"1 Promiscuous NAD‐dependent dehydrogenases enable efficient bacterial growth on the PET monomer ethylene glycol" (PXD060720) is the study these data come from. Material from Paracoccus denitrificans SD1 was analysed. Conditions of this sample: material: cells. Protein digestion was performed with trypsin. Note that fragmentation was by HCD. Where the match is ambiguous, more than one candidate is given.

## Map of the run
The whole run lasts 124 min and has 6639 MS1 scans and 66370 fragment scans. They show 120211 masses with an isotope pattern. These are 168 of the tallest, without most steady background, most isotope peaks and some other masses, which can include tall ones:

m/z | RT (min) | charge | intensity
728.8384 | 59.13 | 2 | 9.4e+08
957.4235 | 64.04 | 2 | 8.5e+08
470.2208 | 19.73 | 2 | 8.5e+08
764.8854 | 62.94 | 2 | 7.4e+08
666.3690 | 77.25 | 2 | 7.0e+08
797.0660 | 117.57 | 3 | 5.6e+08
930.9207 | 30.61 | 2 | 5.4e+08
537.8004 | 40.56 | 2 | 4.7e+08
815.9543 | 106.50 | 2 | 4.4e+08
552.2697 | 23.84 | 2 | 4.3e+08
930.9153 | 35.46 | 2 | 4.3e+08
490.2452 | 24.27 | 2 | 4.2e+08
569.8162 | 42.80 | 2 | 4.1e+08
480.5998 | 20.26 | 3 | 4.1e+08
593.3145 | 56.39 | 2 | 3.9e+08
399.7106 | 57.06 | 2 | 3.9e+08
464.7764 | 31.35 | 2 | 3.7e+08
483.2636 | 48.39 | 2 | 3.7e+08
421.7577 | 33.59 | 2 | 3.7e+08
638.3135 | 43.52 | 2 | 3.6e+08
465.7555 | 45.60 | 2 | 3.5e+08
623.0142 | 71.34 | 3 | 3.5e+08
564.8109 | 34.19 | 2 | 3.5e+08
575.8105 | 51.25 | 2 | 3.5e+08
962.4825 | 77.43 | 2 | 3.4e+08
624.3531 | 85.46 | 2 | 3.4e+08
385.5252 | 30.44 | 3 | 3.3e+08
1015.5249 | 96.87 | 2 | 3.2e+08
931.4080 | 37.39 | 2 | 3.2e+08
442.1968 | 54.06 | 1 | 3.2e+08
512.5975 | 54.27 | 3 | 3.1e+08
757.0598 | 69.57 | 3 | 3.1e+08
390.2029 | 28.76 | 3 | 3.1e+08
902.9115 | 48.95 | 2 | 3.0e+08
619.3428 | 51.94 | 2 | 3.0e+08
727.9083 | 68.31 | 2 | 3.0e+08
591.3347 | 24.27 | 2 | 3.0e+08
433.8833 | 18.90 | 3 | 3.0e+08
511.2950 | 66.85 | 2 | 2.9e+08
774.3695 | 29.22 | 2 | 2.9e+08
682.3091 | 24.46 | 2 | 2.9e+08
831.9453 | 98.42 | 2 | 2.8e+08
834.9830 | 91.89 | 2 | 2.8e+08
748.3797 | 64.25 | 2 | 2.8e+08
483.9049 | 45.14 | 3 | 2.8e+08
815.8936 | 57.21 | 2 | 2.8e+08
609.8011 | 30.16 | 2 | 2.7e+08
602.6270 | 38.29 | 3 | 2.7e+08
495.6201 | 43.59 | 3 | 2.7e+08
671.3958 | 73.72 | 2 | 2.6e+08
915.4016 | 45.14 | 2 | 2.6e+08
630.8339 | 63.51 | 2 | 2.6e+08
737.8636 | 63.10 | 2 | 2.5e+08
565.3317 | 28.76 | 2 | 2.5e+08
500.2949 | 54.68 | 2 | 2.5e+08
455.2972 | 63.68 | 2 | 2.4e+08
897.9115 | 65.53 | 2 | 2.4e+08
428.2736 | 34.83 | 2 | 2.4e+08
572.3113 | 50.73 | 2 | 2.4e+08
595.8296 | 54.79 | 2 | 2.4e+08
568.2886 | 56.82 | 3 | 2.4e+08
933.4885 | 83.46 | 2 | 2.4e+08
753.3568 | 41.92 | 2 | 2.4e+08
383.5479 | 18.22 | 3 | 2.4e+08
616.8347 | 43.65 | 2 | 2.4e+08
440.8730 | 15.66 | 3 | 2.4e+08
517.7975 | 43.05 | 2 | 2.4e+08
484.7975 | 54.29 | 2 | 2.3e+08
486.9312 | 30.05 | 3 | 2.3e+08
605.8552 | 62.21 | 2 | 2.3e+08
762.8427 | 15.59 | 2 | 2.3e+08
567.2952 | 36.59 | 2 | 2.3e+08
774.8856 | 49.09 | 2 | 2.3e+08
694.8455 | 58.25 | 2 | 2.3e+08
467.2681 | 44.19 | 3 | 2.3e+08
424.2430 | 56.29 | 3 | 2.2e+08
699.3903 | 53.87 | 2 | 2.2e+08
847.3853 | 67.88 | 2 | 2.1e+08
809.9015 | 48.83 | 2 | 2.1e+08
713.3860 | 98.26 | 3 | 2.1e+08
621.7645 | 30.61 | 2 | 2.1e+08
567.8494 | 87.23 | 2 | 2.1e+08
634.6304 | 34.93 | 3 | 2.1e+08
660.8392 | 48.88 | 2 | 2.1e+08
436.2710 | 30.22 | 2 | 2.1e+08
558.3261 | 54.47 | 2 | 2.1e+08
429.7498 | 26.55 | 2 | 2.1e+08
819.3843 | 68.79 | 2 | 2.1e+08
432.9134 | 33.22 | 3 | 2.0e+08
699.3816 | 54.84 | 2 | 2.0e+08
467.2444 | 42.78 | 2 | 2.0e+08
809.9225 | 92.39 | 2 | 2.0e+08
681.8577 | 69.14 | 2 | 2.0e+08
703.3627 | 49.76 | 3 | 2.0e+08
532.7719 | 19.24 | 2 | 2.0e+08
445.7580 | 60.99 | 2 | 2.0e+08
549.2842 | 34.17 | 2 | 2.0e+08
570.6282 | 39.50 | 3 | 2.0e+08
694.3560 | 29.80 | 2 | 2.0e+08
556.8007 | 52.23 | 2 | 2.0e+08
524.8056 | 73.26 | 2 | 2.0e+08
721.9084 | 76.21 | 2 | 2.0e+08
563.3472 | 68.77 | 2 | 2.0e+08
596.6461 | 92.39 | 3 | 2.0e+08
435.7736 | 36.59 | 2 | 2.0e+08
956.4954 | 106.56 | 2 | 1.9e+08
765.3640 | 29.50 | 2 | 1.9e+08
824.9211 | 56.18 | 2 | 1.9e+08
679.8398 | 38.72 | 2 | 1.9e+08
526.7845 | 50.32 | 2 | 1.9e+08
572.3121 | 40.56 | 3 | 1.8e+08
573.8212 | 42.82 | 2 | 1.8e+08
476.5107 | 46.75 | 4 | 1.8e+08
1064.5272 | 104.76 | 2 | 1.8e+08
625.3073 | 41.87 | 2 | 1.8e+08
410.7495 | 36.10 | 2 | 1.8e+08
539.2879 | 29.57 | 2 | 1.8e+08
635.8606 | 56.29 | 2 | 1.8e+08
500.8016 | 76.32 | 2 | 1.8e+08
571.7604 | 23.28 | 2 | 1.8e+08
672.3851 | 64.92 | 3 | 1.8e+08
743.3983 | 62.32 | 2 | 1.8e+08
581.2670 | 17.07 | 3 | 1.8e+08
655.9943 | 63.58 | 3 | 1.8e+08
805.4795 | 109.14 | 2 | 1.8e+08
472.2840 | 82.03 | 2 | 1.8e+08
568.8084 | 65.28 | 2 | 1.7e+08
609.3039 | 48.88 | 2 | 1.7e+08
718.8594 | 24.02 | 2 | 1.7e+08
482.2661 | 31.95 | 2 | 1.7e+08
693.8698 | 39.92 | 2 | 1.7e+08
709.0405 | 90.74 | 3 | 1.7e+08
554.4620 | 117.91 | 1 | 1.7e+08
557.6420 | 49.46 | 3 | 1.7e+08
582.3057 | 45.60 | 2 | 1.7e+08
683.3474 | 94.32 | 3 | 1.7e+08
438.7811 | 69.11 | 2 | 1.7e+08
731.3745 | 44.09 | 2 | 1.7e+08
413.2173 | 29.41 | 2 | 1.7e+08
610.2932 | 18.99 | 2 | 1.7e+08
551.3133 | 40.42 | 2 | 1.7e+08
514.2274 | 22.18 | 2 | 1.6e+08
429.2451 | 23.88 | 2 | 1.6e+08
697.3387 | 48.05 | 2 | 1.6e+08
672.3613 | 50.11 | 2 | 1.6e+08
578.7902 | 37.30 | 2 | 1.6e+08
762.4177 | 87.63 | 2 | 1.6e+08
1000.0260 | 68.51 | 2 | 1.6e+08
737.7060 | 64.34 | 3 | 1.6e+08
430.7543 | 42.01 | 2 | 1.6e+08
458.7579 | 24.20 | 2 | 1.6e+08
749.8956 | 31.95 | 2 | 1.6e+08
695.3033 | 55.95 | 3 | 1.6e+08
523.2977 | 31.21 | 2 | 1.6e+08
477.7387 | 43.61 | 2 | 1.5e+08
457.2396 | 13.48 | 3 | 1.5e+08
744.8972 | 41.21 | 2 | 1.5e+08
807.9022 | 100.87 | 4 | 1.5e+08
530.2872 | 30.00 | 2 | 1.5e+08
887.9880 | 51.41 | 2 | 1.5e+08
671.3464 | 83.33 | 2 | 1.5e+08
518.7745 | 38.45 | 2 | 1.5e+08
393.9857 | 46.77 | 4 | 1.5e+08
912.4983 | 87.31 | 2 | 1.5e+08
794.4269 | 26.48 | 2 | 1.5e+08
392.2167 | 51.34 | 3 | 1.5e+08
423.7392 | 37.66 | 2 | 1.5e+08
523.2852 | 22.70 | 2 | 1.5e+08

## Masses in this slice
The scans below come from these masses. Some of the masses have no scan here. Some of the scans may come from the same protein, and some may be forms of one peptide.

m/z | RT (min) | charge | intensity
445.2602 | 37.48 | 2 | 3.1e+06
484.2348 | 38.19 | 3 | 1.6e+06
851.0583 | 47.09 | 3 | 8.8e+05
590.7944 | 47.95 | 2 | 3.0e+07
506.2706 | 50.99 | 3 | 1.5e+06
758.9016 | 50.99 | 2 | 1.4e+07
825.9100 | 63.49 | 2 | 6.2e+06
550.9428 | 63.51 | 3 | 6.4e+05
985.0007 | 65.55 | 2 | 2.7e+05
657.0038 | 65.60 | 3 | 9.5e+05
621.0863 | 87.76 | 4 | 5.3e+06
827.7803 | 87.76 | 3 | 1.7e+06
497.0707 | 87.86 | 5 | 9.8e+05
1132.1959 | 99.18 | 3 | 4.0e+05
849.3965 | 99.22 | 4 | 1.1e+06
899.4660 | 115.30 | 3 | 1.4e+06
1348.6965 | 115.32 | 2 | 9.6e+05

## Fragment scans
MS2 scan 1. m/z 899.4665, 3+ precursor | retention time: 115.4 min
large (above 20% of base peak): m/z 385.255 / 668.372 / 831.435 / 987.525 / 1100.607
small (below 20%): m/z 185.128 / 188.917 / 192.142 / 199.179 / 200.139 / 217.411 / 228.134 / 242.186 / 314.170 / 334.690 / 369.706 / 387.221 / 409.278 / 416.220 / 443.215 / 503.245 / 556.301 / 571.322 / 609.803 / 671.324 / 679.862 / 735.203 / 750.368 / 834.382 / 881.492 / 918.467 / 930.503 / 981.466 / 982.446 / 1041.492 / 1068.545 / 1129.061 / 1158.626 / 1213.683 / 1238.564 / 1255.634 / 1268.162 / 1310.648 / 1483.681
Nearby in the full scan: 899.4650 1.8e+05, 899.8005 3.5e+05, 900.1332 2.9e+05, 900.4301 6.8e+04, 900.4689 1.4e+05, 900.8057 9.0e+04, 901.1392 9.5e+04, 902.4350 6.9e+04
Candidates, best first: {"ALEELDYFTSSLNILGVYPADPLR": "99%"}
What each peak is: y3 +PLR = 385.255; y5 +AD = 571.322; y6 +P = 668.372; y6 2+ = 334.690; y7 +Y = 831.435; y7 2+ = 416.220; y8 +V = 930.503; y9 +G = 987.525; y10 +L = 1100.607; y11 +I = 1213.683; b2 +AL = 185.128; b3 +E = 314.170; b4 +E = 443.215; b5 +L = 556.301; b6 +D = 671.324; b7 +Y = 834.382; b8 +F = 981.466; b13 = 1483.681; b11-H2O = 1238.564; int. LN-CO = 200.139; int. LN = 228.134

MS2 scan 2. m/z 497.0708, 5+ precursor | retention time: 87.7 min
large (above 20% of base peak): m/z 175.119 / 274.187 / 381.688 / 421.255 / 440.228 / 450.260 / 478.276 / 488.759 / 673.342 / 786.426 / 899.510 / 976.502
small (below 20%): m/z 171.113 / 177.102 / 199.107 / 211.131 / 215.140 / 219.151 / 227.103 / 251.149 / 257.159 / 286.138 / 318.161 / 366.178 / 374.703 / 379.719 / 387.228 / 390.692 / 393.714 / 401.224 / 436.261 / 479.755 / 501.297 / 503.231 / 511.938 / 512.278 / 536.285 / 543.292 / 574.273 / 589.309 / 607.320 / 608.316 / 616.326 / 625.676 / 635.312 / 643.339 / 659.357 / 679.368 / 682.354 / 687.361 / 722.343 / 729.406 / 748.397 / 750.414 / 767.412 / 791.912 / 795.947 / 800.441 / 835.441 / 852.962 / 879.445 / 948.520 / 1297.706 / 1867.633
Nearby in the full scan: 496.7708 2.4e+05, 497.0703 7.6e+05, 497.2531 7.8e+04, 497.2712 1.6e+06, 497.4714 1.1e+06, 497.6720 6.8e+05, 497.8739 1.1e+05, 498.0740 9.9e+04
Candidates, best first: {"VADIHHLLPETGLHIIDEGFVR": "99%"}
What each peak is: y1 +R = 175.119; y2 +V = 274.187; y3 +F = 421.255; y3 2+ = 211.131; y4 +G = 478.276; y5 +E = 607.320; y6 +D = 722.343; y7 +I = 835.441; y8 +I = 948.520; y9 2+ +H = 543.292; y14 2+ = 791.912; b2 +VA = 171.113; b3 +D = 286.138; b5 +IH = 536.285; b6 +H = 673.342; b7 +L = 786.426; b7 2+ = 393.714; b8 +L = 899.510; b8 2+ = 450.260; b14 2+ = 767.412; b14 3+ = 511.938; b17 3+ +IID = 625.676; y2-NH3 = 257.159; y5-H2O = 589.309; int. PE-CO = 199.107; int. PE = 227.103; int. IH = 251.149; int. DIH = 366.178; int. IHHL = 501.297; int. PETGLH = 635.312

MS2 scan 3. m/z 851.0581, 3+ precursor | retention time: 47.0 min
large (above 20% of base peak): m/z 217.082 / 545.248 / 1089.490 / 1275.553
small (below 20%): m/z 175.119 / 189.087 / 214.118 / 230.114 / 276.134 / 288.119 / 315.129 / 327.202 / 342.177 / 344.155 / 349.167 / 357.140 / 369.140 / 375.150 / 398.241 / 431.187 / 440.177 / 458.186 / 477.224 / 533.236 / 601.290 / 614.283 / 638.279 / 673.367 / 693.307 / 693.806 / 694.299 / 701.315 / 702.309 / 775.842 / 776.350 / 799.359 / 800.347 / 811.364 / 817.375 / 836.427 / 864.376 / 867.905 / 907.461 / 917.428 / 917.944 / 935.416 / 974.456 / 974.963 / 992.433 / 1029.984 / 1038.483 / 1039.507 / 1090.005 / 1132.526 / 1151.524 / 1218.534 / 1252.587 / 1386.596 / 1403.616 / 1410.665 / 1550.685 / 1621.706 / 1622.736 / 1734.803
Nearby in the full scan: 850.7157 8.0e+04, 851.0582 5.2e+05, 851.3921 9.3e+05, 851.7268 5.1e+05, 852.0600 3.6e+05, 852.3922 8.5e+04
Candidates, best first: {"TDASTQNVIAFQGEPGAYSHQACR": "90%"}
What each peak is: y1 +R = 175.119; y3 +AC = 349.167; y4 +Q = 477.224; y5 +H = 614.283; y6 +S = 701.315; y7 +Y = 864.376; y8 +A = 935.416; y9 +G = 992.433; y10 +P = 1089.490; y10 2+ = 545.248; y11 +E = 1218.534; y12 +G = 1275.553; y12 2+ = 638.279; y13 +Q = 1403.616; y13 2+ = 702.309; y14 +F = 1550.685; y14 2+ = 775.842; y15 +A = 1621.706; y15 2+ = 811.364; y16 +I = 1734.803; y16 2+ = 867.905; y18 2+ +NV = 974.456; y19 2+ +Q = 1038.483; y21 2+ +ST = 1132.526; b2 +TD = 217.082; b3 +A = 288.119; b4 +S = 375.150; b8 = 817.375; y13-NH3 = 1386.596; y13-H2O 2+ = 693.307; y19-NH3 2+ = 1029.984; b4-H2O = 357.140; b5-H2O = 458.186; b8-H2O = 799.359; b8-NH3 = 800.347; a2 = 189.087; int. NV = 214.118; int. TQ = 230.114; int. FQ = 276.134; int. QGE = 315.129; int. NVI = 327.202; int. QNV = 342.177; int. TQN = 344.155; int. NVIA = 398.241; int. STQN = 431.187; y14 2+ isotope = 776.350
Probably mixed in: EYGTTDEAYADLAAGR (2+), giving y7 = 673.367; y8 = 836.427; y9 = 907.461; y12 = 1252.587

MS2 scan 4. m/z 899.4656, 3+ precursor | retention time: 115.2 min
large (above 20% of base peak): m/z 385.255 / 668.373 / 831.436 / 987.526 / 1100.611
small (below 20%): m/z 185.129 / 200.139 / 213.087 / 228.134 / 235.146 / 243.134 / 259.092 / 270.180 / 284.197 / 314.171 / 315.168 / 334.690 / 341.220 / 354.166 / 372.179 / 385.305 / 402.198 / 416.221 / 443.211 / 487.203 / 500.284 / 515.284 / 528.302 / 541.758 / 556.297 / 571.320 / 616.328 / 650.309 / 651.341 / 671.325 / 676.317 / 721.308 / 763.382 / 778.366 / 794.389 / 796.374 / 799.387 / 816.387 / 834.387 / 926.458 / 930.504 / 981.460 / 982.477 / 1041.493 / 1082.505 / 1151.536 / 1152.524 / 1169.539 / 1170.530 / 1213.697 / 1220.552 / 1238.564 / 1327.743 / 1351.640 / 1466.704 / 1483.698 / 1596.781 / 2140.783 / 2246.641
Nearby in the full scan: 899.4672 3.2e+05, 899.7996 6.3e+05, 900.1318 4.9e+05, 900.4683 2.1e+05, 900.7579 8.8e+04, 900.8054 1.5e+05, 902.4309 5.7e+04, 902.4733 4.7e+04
Same precursor as scan 1 and at about the same time. Shared peaks include that scan's y6, y6 2+, y7, y7 2+, y8, y9, y10 and y11.
Candidates, best first: {"ALEELDYFTSSLNILGVYPADPLR": "99%"}
What each peak is: y3 +PLR = 385.255; y4 +D = 500.284; y5 +A = 571.320; y6 +P = 668.373; y6 2+ = 334.690; y7 +Y = 831.436; y7 2+ = 416.221; y8 +V = 930.504; y9 +G = 987.526; y10 +L = 1100.611; y11 +I = 1213.697; y12 +N = 1327.743; b2 +AL = 185.129; b3 +E = 314.171; b4 +E = 443.211; b5 +L = 556.297; b6 +D = 671.325; b7 +Y = 834.387; b8 +F = 981.460; b9 +T = 1082.505; b10 +S = 1169.539; b13 +SLN = 1483.698; b14 +I = 1596.781; y6-NH3 = 651.341; b10-H2O = 1151.536; b11-H2O = 1238.564; b12-H2O = 1351.640; a5 = 528.302; int. LN-CO = 200.139; int. DP = 213.087; int. LN = 228.134; int. LE = 243.134; int. EE = 259.092; int. LGV = 270.180; int. ILG = 284.197; int. SLN = 315.168; int. LNI = 341.220; int. LEE-H2O = 354.166; int. LEE = 372.179; int. SSLN = 402.198; int. EELD = 487.203

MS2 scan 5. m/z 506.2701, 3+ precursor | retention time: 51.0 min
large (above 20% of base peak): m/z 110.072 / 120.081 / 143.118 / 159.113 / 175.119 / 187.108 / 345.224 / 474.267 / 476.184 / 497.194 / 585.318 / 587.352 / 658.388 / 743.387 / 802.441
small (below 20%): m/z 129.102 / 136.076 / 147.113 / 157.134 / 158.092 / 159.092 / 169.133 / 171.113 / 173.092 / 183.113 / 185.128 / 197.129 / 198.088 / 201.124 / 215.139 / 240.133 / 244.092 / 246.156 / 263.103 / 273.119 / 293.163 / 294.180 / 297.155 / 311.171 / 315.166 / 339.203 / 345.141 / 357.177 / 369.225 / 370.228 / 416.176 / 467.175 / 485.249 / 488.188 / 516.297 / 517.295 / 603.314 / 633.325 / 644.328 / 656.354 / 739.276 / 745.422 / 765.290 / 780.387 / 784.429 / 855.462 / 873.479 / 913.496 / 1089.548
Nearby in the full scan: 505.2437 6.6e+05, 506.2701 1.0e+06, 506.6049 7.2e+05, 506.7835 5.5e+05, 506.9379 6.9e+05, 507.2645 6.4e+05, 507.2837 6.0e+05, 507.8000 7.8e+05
Candidates, best first: {"SVIGADTAGSALEVAR": "99%"}
What each peak is: y1 +R = 175.119; y2 +A = 246.156; y3 +V = 345.224; y4 +E = 474.267; y5 +L = 587.352; y5 2+ = 294.180; y6 +A = 658.388; y7 +S = 745.422; y8 +G = 802.441; y9 +A = 873.479; y11 +DT = 1089.548; b2 +SV = 187.108; b7 = 644.328; y1-NH3 = 158.092; y8-H2O = 784.429; y9-H2O = 855.462; b4-H2O = 339.203; a2 = 159.113; int. IG-CO = 143.118; int. AL-CO = 157.134; int. IG = 171.113; int. TA = 173.092; int. AL = 185.128; int. GAD = 244.092; int. GADT = 345.141; int. IGAD = 357.177

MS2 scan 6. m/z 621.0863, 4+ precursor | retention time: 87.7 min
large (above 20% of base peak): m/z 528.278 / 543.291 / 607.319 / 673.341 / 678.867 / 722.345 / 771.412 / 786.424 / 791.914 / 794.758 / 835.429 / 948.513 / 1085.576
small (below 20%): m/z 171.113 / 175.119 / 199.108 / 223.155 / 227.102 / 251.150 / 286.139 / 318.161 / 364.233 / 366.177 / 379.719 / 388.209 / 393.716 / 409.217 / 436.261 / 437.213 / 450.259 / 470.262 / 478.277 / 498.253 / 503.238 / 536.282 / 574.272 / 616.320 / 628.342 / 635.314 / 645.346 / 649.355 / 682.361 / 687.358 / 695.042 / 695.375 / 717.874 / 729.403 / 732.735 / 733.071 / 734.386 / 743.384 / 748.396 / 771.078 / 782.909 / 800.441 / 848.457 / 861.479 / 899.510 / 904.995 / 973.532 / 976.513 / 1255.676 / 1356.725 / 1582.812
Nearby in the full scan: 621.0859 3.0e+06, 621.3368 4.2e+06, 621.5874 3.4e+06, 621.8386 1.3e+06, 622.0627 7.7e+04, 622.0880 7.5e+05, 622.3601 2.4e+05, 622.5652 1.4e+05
Same neutral mass as scan 2, at another charge and at about the same time. Recurring here: scan 2's y1, y4, y5, y6, y7, y8, y9 2+ and y14 2+.
Candidates, best first: {"VADIHHLLPETGLHIIDEGFVR": "99%"}
What each peak is: y1 +R = 175.119; y4 +GFV = 478.277; y5 +E = 607.319; y6 +D = 722.345; y7 +I = 835.429; y8 +I = 948.513; y9 +H = 1085.576; y9 2+ = 543.291; y11 +GL = 1255.676; y11 2+ = 628.342; y12 +T = 1356.725; y12 2+ = 678.867; y13 2+ +E = 743.384; y14 +P = 1582.812; y14 2+ = 791.914; y14 3+ = 528.278; y15 2+ +L = 848.457; y16 2+ +L = 904.995; y17 2+ +H = 973.532; y17 3+ = 649.355; y18 3+ +H = 695.042; y19 3+ +I = 732.735; y20 3+ +D = 771.078; y21 3+ +A = 794.758; b2 +VA = 171.113; b3 +D = 286.139; b5 +IH = 536.282; b6 +H = 673.341; b7 +L = 786.424; b7 2+ = 393.716; b8 +L = 899.510; b8 2+ = 450.259; y7-H2O 2+ = 409.217; y13-H2O 2+ = 734.386; y14-H2O 2+ = 782.909; a6 = 645.346; int. PE-CO = 199.108; int. IH-CO = 223.155; int. PE = 227.102; int. IH = 251.150; int. HLL = 364.233; int. DIH = 366.177; int. IHH = 388.209; int. ADIH = 437.213; int. PETGL = 498.253; int. DIHH = 503.238; int. PETGLH = 635.314; y18 3+ isotope = 695.375; y19 3+ isotope = 733.071; y20 3+ isotope = 771.412

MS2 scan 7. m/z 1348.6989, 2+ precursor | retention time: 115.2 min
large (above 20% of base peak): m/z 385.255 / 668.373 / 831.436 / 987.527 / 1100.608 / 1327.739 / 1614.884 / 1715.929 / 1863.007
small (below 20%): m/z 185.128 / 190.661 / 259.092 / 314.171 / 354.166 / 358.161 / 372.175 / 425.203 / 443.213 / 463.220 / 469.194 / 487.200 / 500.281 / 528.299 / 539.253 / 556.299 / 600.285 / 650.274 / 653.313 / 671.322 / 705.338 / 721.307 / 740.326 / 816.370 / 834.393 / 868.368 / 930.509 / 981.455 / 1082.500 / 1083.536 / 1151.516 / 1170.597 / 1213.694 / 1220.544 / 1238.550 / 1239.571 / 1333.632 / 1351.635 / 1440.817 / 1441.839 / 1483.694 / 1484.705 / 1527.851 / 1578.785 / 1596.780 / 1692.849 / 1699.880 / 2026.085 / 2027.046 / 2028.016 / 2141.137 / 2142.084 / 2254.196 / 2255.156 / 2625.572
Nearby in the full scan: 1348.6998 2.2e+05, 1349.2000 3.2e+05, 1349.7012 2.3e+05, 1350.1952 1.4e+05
Same neutral mass as scan 1, at another charge and at about the same time. Shared peaks include that scan's b13, y3, y6, y7, y8, y9, y10 and y11.
Candidates, best first: {"ALEELDYFTSSLNILGVYPADPLR": "99%"}
What each peak is: y3 +PLR = 385.255; y4 +D = 500.281; y6 +PA = 668.373; y7 +Y = 831.436; y8 +V = 930.509; y9 +G = 987.527; y10 +L = 1100.608; y11 +I = 1213.694; y12 +N = 1327.739; y13 +L = 1440.817; y14 +S = 1527.851; y15 +S = 1614.884; y16 +T = 1715.929; y17 +F = 1863.007; y18 +Y = 2026.085; y20 +LD = 2254.196; b2 +AL = 185.128; b3 +E = 314.171; b4 +E = 443.213; b5 +L = 556.299; b6 +D = 671.322; b7 +Y = 834.393; b8 +F = 981.455; b9 +T = 1082.500; b13 = 1483.694; b14 +I = 1596.780; b4-H2O = 425.203; b6-H2O = 653.313; b7-H2O = 816.370; b10-H2O = 1151.516; b11-H2O = 1238.550; b12-H2O = 1351.635; b14-H2O = 1578.785; b15-NH3 = 1692.849; a5 = 528.299; int. EE = 259.092; int. LEE-H2O = 354.166; int. ELD = 358.161; int. LEE = 372.175; int. EELD = 487.200; int. LDYF = 539.253; b13 isotope = 1484.705

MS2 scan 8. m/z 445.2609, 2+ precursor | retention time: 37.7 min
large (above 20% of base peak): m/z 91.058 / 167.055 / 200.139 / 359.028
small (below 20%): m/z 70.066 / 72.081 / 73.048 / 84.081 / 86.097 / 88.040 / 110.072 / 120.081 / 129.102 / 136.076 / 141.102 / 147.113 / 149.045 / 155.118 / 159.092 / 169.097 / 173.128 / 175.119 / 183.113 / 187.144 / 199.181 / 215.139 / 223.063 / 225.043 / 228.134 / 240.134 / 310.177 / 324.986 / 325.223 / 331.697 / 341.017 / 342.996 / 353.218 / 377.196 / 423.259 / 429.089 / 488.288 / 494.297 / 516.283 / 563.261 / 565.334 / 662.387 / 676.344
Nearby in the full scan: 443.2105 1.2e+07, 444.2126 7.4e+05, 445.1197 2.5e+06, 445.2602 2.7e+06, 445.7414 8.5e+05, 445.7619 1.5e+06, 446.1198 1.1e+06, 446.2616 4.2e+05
Candidates, best first: {"NIPAALYK": "99%"}
What each peak is: y1 +K = 147.113; y2 +Y = 310.177; y3 +L = 423.259; y4 +A = 494.297; y5 +A = 565.334; y6 +P = 662.387; y6 2+ = 331.697; b2 +NI = 228.134; y1-H2O = 129.102; a2 = 200.139; int. PAA = 240.134; int. IPAA = 353.218; int. PAALY = 516.283; Imm-P = 70.066; Imm-K-NH3 = 84.081; Imm-L/I = 86.097; Imm-Y = 136.076

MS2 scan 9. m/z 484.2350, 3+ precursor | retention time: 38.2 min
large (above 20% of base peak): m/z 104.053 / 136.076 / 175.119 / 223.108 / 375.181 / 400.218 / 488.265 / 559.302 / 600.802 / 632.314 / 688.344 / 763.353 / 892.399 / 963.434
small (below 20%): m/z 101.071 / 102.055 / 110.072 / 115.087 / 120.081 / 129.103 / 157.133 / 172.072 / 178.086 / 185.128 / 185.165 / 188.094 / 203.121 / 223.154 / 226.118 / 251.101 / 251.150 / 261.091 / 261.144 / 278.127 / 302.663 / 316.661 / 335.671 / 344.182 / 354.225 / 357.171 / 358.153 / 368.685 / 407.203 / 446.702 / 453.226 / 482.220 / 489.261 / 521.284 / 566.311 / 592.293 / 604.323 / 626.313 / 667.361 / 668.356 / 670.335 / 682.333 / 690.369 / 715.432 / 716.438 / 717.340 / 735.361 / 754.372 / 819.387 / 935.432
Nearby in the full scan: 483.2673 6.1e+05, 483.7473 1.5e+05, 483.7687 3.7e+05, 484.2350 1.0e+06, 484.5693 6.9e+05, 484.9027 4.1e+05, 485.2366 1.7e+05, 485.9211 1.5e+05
Candidates, best first: {"SYRPQMEALPCR": "90%"}
What each peak is: y1 +R = 175.119; y2 +C = 278.127; y3 +P = 375.181; y3 2+ = 188.094; y4 +L = 488.265; y5 +A = 559.302; y6 +E = 688.344; y7 +M = 819.387; y10 2+ +RPQ = 600.802; y11 2+ +Y = 682.333; b2 +SY = 251.101; b3 +R = 407.203; b5 +PQ = 632.314; b5 2+ = 316.661; b6 +M = 763.353; b7 +E = 892.399; b7 2+ = 446.702; b8 +A = 963.434; b8 2+ = 482.220; y3-H2O = 357.171; y3-NH3 = 358.153; y6-H2O = 670.335; y6-H2O 2+ = 335.671; y10-NH3 2+ = 592.293; a2 = 223.108; a5 = 604.323; a6 = 735.361; int. AL-CO = 157.133; int. AL = 185.128; int. PQ = 226.118; int. ME = 261.091; Imm-Q = 101.071; Imm-E = 102.055; Imm-M = 104.053; Imm-Y = 136.076

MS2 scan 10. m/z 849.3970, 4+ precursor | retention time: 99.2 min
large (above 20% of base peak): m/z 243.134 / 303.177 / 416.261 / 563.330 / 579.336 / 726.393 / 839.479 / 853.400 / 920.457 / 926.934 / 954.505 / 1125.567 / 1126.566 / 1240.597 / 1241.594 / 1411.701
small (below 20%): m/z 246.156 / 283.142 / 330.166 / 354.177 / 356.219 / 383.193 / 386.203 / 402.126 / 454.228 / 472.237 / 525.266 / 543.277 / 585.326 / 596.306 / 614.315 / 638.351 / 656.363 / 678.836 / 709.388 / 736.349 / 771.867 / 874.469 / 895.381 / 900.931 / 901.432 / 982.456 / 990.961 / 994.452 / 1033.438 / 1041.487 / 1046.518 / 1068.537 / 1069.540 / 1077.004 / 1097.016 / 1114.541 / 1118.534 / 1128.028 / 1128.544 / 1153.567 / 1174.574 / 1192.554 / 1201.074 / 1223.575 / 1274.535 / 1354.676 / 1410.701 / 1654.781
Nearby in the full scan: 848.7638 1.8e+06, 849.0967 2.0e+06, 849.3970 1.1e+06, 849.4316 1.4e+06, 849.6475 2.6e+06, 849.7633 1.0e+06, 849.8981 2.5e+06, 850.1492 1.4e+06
Candidates, best first: {"LESYMVDGVFTATQFYADIEGHPEDPHVAR": "99%"}
What each peak is: y2 +AR = 246.156; y5 +PHV = 579.336; y8 +PED = 920.457; y10 +GH = 1114.541; y12 2+ +IE = 678.836; y13 2+ +D = 736.349; y14 2+ +A = 771.867; y15 2+ +Y = 853.400; y16 2+ +F = 926.934; y17 2+ +Q = 990.961; y18 2+ +T = 1041.487; y19 2+ +A = 1077.004; b2 +LE = 243.134; b3 +S = 330.166; b8 = 895.381; b9 +V = 994.452; y17-NH3 2+ = 982.456; y21-NH3 2+ = 1192.554; y22-H2O 2+ = 1241.594

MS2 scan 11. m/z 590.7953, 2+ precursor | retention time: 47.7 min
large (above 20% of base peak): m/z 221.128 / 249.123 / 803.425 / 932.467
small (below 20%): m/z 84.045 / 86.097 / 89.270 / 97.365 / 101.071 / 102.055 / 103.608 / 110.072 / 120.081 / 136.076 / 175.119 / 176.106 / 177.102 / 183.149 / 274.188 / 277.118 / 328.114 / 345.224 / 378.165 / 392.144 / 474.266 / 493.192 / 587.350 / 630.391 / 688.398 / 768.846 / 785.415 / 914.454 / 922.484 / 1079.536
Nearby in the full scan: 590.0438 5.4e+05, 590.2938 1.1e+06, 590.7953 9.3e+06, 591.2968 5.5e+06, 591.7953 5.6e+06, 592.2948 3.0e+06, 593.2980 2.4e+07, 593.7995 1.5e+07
Candidates, best first: {"TFEDTIEAVR": "99%"}
What each peak is: y1 +R = 175.119; y2 +V = 274.188; y3 +A = 345.224; y4 +E = 474.266; y5 +I = 587.350; y6 +T = 688.398; y7 +D = 803.425; y8 +E = 932.467; y9 +F = 1079.536; b2 +TF = 249.123; b3 +E = 378.165; b4 +D = 493.192; y7-H2O = 785.415; y8-H2O = 914.454; a2 = 221.128; int. FE = 277.118; int. FED = 392.144; Imm-E-H2O = 84.045; Imm-L/I = 86.097; Imm-E = 102.055; Imm-F = 120.081

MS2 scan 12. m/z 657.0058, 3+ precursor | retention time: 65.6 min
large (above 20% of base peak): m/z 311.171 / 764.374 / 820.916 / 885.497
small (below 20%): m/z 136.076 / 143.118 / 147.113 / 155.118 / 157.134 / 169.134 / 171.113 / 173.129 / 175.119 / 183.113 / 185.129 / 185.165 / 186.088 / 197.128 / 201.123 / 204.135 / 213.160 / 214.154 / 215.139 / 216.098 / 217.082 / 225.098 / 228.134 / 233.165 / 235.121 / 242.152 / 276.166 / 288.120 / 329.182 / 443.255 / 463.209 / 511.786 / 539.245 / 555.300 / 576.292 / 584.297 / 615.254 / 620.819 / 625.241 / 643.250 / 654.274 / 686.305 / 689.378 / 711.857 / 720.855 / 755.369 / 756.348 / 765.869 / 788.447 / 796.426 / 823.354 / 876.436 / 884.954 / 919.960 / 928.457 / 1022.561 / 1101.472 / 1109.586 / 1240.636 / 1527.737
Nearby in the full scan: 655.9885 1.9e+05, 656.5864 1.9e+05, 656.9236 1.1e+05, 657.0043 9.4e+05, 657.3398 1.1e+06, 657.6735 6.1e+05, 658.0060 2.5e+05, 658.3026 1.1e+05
Candidates, best first: {"LSQISEAMSHPVLLGQCR": "90%"}
What each peak is: y1 +R = 175.119; y4 +GQC = 463.209; y5 +L = 576.292; y6 +L = 689.378; y7 +V = 788.447; y8 +P = 885.497; y8 2+ = 443.255; y9 +H = 1022.561; y9 2+ = 511.786; y10 +S = 1109.586; y10 2+ = 555.300; y11 +M = 1240.636; y11 2+ = 620.819; y13 2+ +EA = 720.855; y14 +S = 1527.737; y14 2+ = 764.374; y15 2+ +I = 820.916; y16 2+ +Q = 884.954; y17 2+ +S = 928.457; b2 +LS = 201.123; b3 +Q = 329.182; y13-H2O 2+ = 711.857; y14-H2O 2+ = 755.369; y16-NH3 2+ = 876.436; y17-NH3 2+ = 919.960; b2-H2O = 183.113; b3-H2O = 311.171; a2 = 173.129; int. LG-CO = 143.118; int. PV-CO = 169.134; int. LG = 171.113; int. VL-CO = 185.165; int. GQ = 186.088; int. PV = 197.128; int. VL = 213.160; int. QI-CO = 214.154; int. SQ = 216.098; int. SE = 217.082; int. SH = 225.098; int. HP = 235.121; int. QI = 242.152; int. SEA = 288.120

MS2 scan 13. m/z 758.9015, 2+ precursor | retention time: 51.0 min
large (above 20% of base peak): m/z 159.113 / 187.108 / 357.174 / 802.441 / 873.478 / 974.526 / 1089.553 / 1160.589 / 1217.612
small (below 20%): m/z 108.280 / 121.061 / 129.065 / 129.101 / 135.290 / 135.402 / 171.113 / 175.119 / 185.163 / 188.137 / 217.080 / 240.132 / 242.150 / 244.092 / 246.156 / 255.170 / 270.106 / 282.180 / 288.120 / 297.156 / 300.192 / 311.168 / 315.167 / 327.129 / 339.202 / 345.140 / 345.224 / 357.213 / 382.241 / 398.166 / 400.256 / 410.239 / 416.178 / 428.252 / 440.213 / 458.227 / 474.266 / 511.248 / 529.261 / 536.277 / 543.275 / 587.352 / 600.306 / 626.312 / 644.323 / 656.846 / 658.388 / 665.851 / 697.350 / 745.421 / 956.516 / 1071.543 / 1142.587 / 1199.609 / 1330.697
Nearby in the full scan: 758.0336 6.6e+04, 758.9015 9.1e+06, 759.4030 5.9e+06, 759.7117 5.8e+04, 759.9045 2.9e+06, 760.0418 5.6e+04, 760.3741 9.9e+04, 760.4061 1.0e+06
The same neutral mass as scan 5, at another charge and at about the same time. The peaks in common include that scan's y3, y4, y5, y6, y7, y8, y9 and y11.
Candidates, best first: {"SVIGADTAGSALEVAR": "99%"}
What each peak is: y1 +R = 175.119; y2 +A = 246.156; y3 +V = 345.224; y4 +E = 474.266; y5 +L = 587.352; y6 +A = 658.388; y7 +S = 745.421; y8 +G = 802.441; y9 +A = 873.478; y10 +T = 974.526; y11 +D = 1089.553; y12 +A = 1160.589; y13 +G = 1217.612; y14 +I = 1330.697; y14 2+ = 665.851; b2 +SV = 187.108; b3 +I = 300.192; b4 +G = 357.213; b5 +A = 428.252; b6 +D = 543.275; b7 +T = 644.323; y10-H2O = 956.516; y11-H2O = 1071.543; y11-H2O 2+ = 536.277; y12-H2O = 1142.587; y13-H2O = 1199.609; y13-H2O 2+ = 600.306; y14-H2O 2+ = 656.846; b3-H2O = 282.180; b4-H2O = 339.202; b5-H2O = 410.239; b7-H2O = 626.312; b8-H2O = 697.350; a2 = 159.113; a5 = 400.256; int. GA = 129.065; int. IG = 171.113; int. DT = 217.080; int. IGA = 242.150; int. GAD = 244.092; int. ADT-H2O = 270.106; int. ADT = 288.120; int. GADT = 345.140; int. IGAD = 357.174

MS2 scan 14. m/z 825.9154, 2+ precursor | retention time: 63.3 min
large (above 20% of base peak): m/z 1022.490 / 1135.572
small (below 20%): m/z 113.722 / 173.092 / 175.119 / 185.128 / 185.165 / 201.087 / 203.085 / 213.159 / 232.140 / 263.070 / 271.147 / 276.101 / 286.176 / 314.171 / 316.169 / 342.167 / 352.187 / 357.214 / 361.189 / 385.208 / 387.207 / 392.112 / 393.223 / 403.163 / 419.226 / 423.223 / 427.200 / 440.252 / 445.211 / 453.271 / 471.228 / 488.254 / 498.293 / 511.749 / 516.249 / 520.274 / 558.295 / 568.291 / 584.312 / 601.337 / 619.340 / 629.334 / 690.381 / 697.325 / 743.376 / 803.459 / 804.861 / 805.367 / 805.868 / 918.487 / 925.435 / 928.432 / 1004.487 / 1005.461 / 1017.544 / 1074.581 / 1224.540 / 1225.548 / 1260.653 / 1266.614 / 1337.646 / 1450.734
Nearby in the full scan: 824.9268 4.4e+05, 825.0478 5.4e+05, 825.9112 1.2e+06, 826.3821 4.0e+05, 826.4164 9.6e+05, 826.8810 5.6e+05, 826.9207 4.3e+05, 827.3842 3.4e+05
Candidates, best first: {"AELAMLPVENSTYGR": "90%"}
What each peak is: y1 +R = 175.119; y2 +G = 232.140; y6 = 697.325; y8 +VE = 925.435; y9 +P = 1022.490; y9 2+ = 511.749; y10 +L = 1135.572; y10 2+ = 568.291; y11 +M = 1266.614; y12 +A = 1337.646; y13 +L = 1450.734; b2 +AE = 201.087; b3 +L = 314.171; b4 +A = 385.208; b5 +M = 516.249; b6 +L = 629.334; y9-H2O = 1004.487; y9-NH3 = 1005.461; a2 = 173.092; a3 = 286.176; a4 = 357.214; a5 = 488.254; a6 = 601.337; int. LA = 185.128; int. AM = 203.085; int. LAM = 316.169; int. ELAM = 445.211
Probably mixed in: M[+15.9949]DEWGVDIAVTGSQK (2+), giving b2 = 263.070; b3 = 392.112; y4 = 419.226; y5 = 520.274; y6 = 619.340; y7 = 690.381; y8 = 803.459; y9 = 918.487; y11 = 1074.581; y12 = 1260.653

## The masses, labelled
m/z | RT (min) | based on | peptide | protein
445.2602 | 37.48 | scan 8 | NIPAALYK | prephenate dehydratase (A1B312)
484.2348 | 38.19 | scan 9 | SYRPQMEALPCR | prephenate dehydratase (A1B312)
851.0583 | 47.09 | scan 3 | TDASTQNVIAFQGEPGAYSHQACR | prephenate dehydratase (A1B312)
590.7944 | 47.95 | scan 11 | TFEDTIEAVR | prephenate dehydratase (A1B312)
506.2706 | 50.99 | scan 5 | SVIGADTAGSALEVAR | prephenate dehydratase (A1B312)
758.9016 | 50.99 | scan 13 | SVIGADTAGSALEVAR | prephenate dehydratase (A1B312)
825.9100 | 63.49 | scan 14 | AELAMLPVENSTYGR | prephenate dehydratase (A1B312)
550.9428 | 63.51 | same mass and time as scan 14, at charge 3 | AELAMLPVENSTYGR | prephenate dehydratase (A1B312)
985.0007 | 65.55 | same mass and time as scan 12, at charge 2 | LSQISEAMSHPVLLGQCR | prephenate dehydratase (A1B312)
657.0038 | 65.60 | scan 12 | LSQISEAMSHPVLLGQCR | prephenate dehydratase (A1B312)
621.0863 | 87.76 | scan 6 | VADIHHLLPETGLHIIDEGFVR | prephenate dehydratase (A1B312)
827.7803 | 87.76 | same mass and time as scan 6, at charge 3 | VADIHHLLPETGLHIIDEGFVR | prephenate dehydratase (A1B312)
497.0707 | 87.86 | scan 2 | VADIHHLLPETGLHIIDEGFVR | prephenate dehydratase (A1B312)
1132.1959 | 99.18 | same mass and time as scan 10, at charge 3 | LESYMVDGVFTATQFYADIEGHPEDPHVAR | prephenate dehydratase (A1B312)
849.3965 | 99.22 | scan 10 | LESYMVDGVFTATQFYADIEGHPEDPHVAR | prephenate dehydratase (A1B312)
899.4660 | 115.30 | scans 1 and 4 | ALEELDYFTSSLNILGVYPADPLR | prephenate dehydratase (A1B312)
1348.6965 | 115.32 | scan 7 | ALEELDYFTSSLNILGVYPADPLR | prephenate dehydratase (A1B312)

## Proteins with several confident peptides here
- Scans 1, 2, 3, 4, 5, 6, 7, 8, 9, 10, 11, 12, 13 and 14: 10 peptides of prephenate dehydratase (Pden_1809, A1B312). These scans cover residues 2-47, 51-87, 100-117, 127-142, 210-217 and 232-285 of its 295 residues.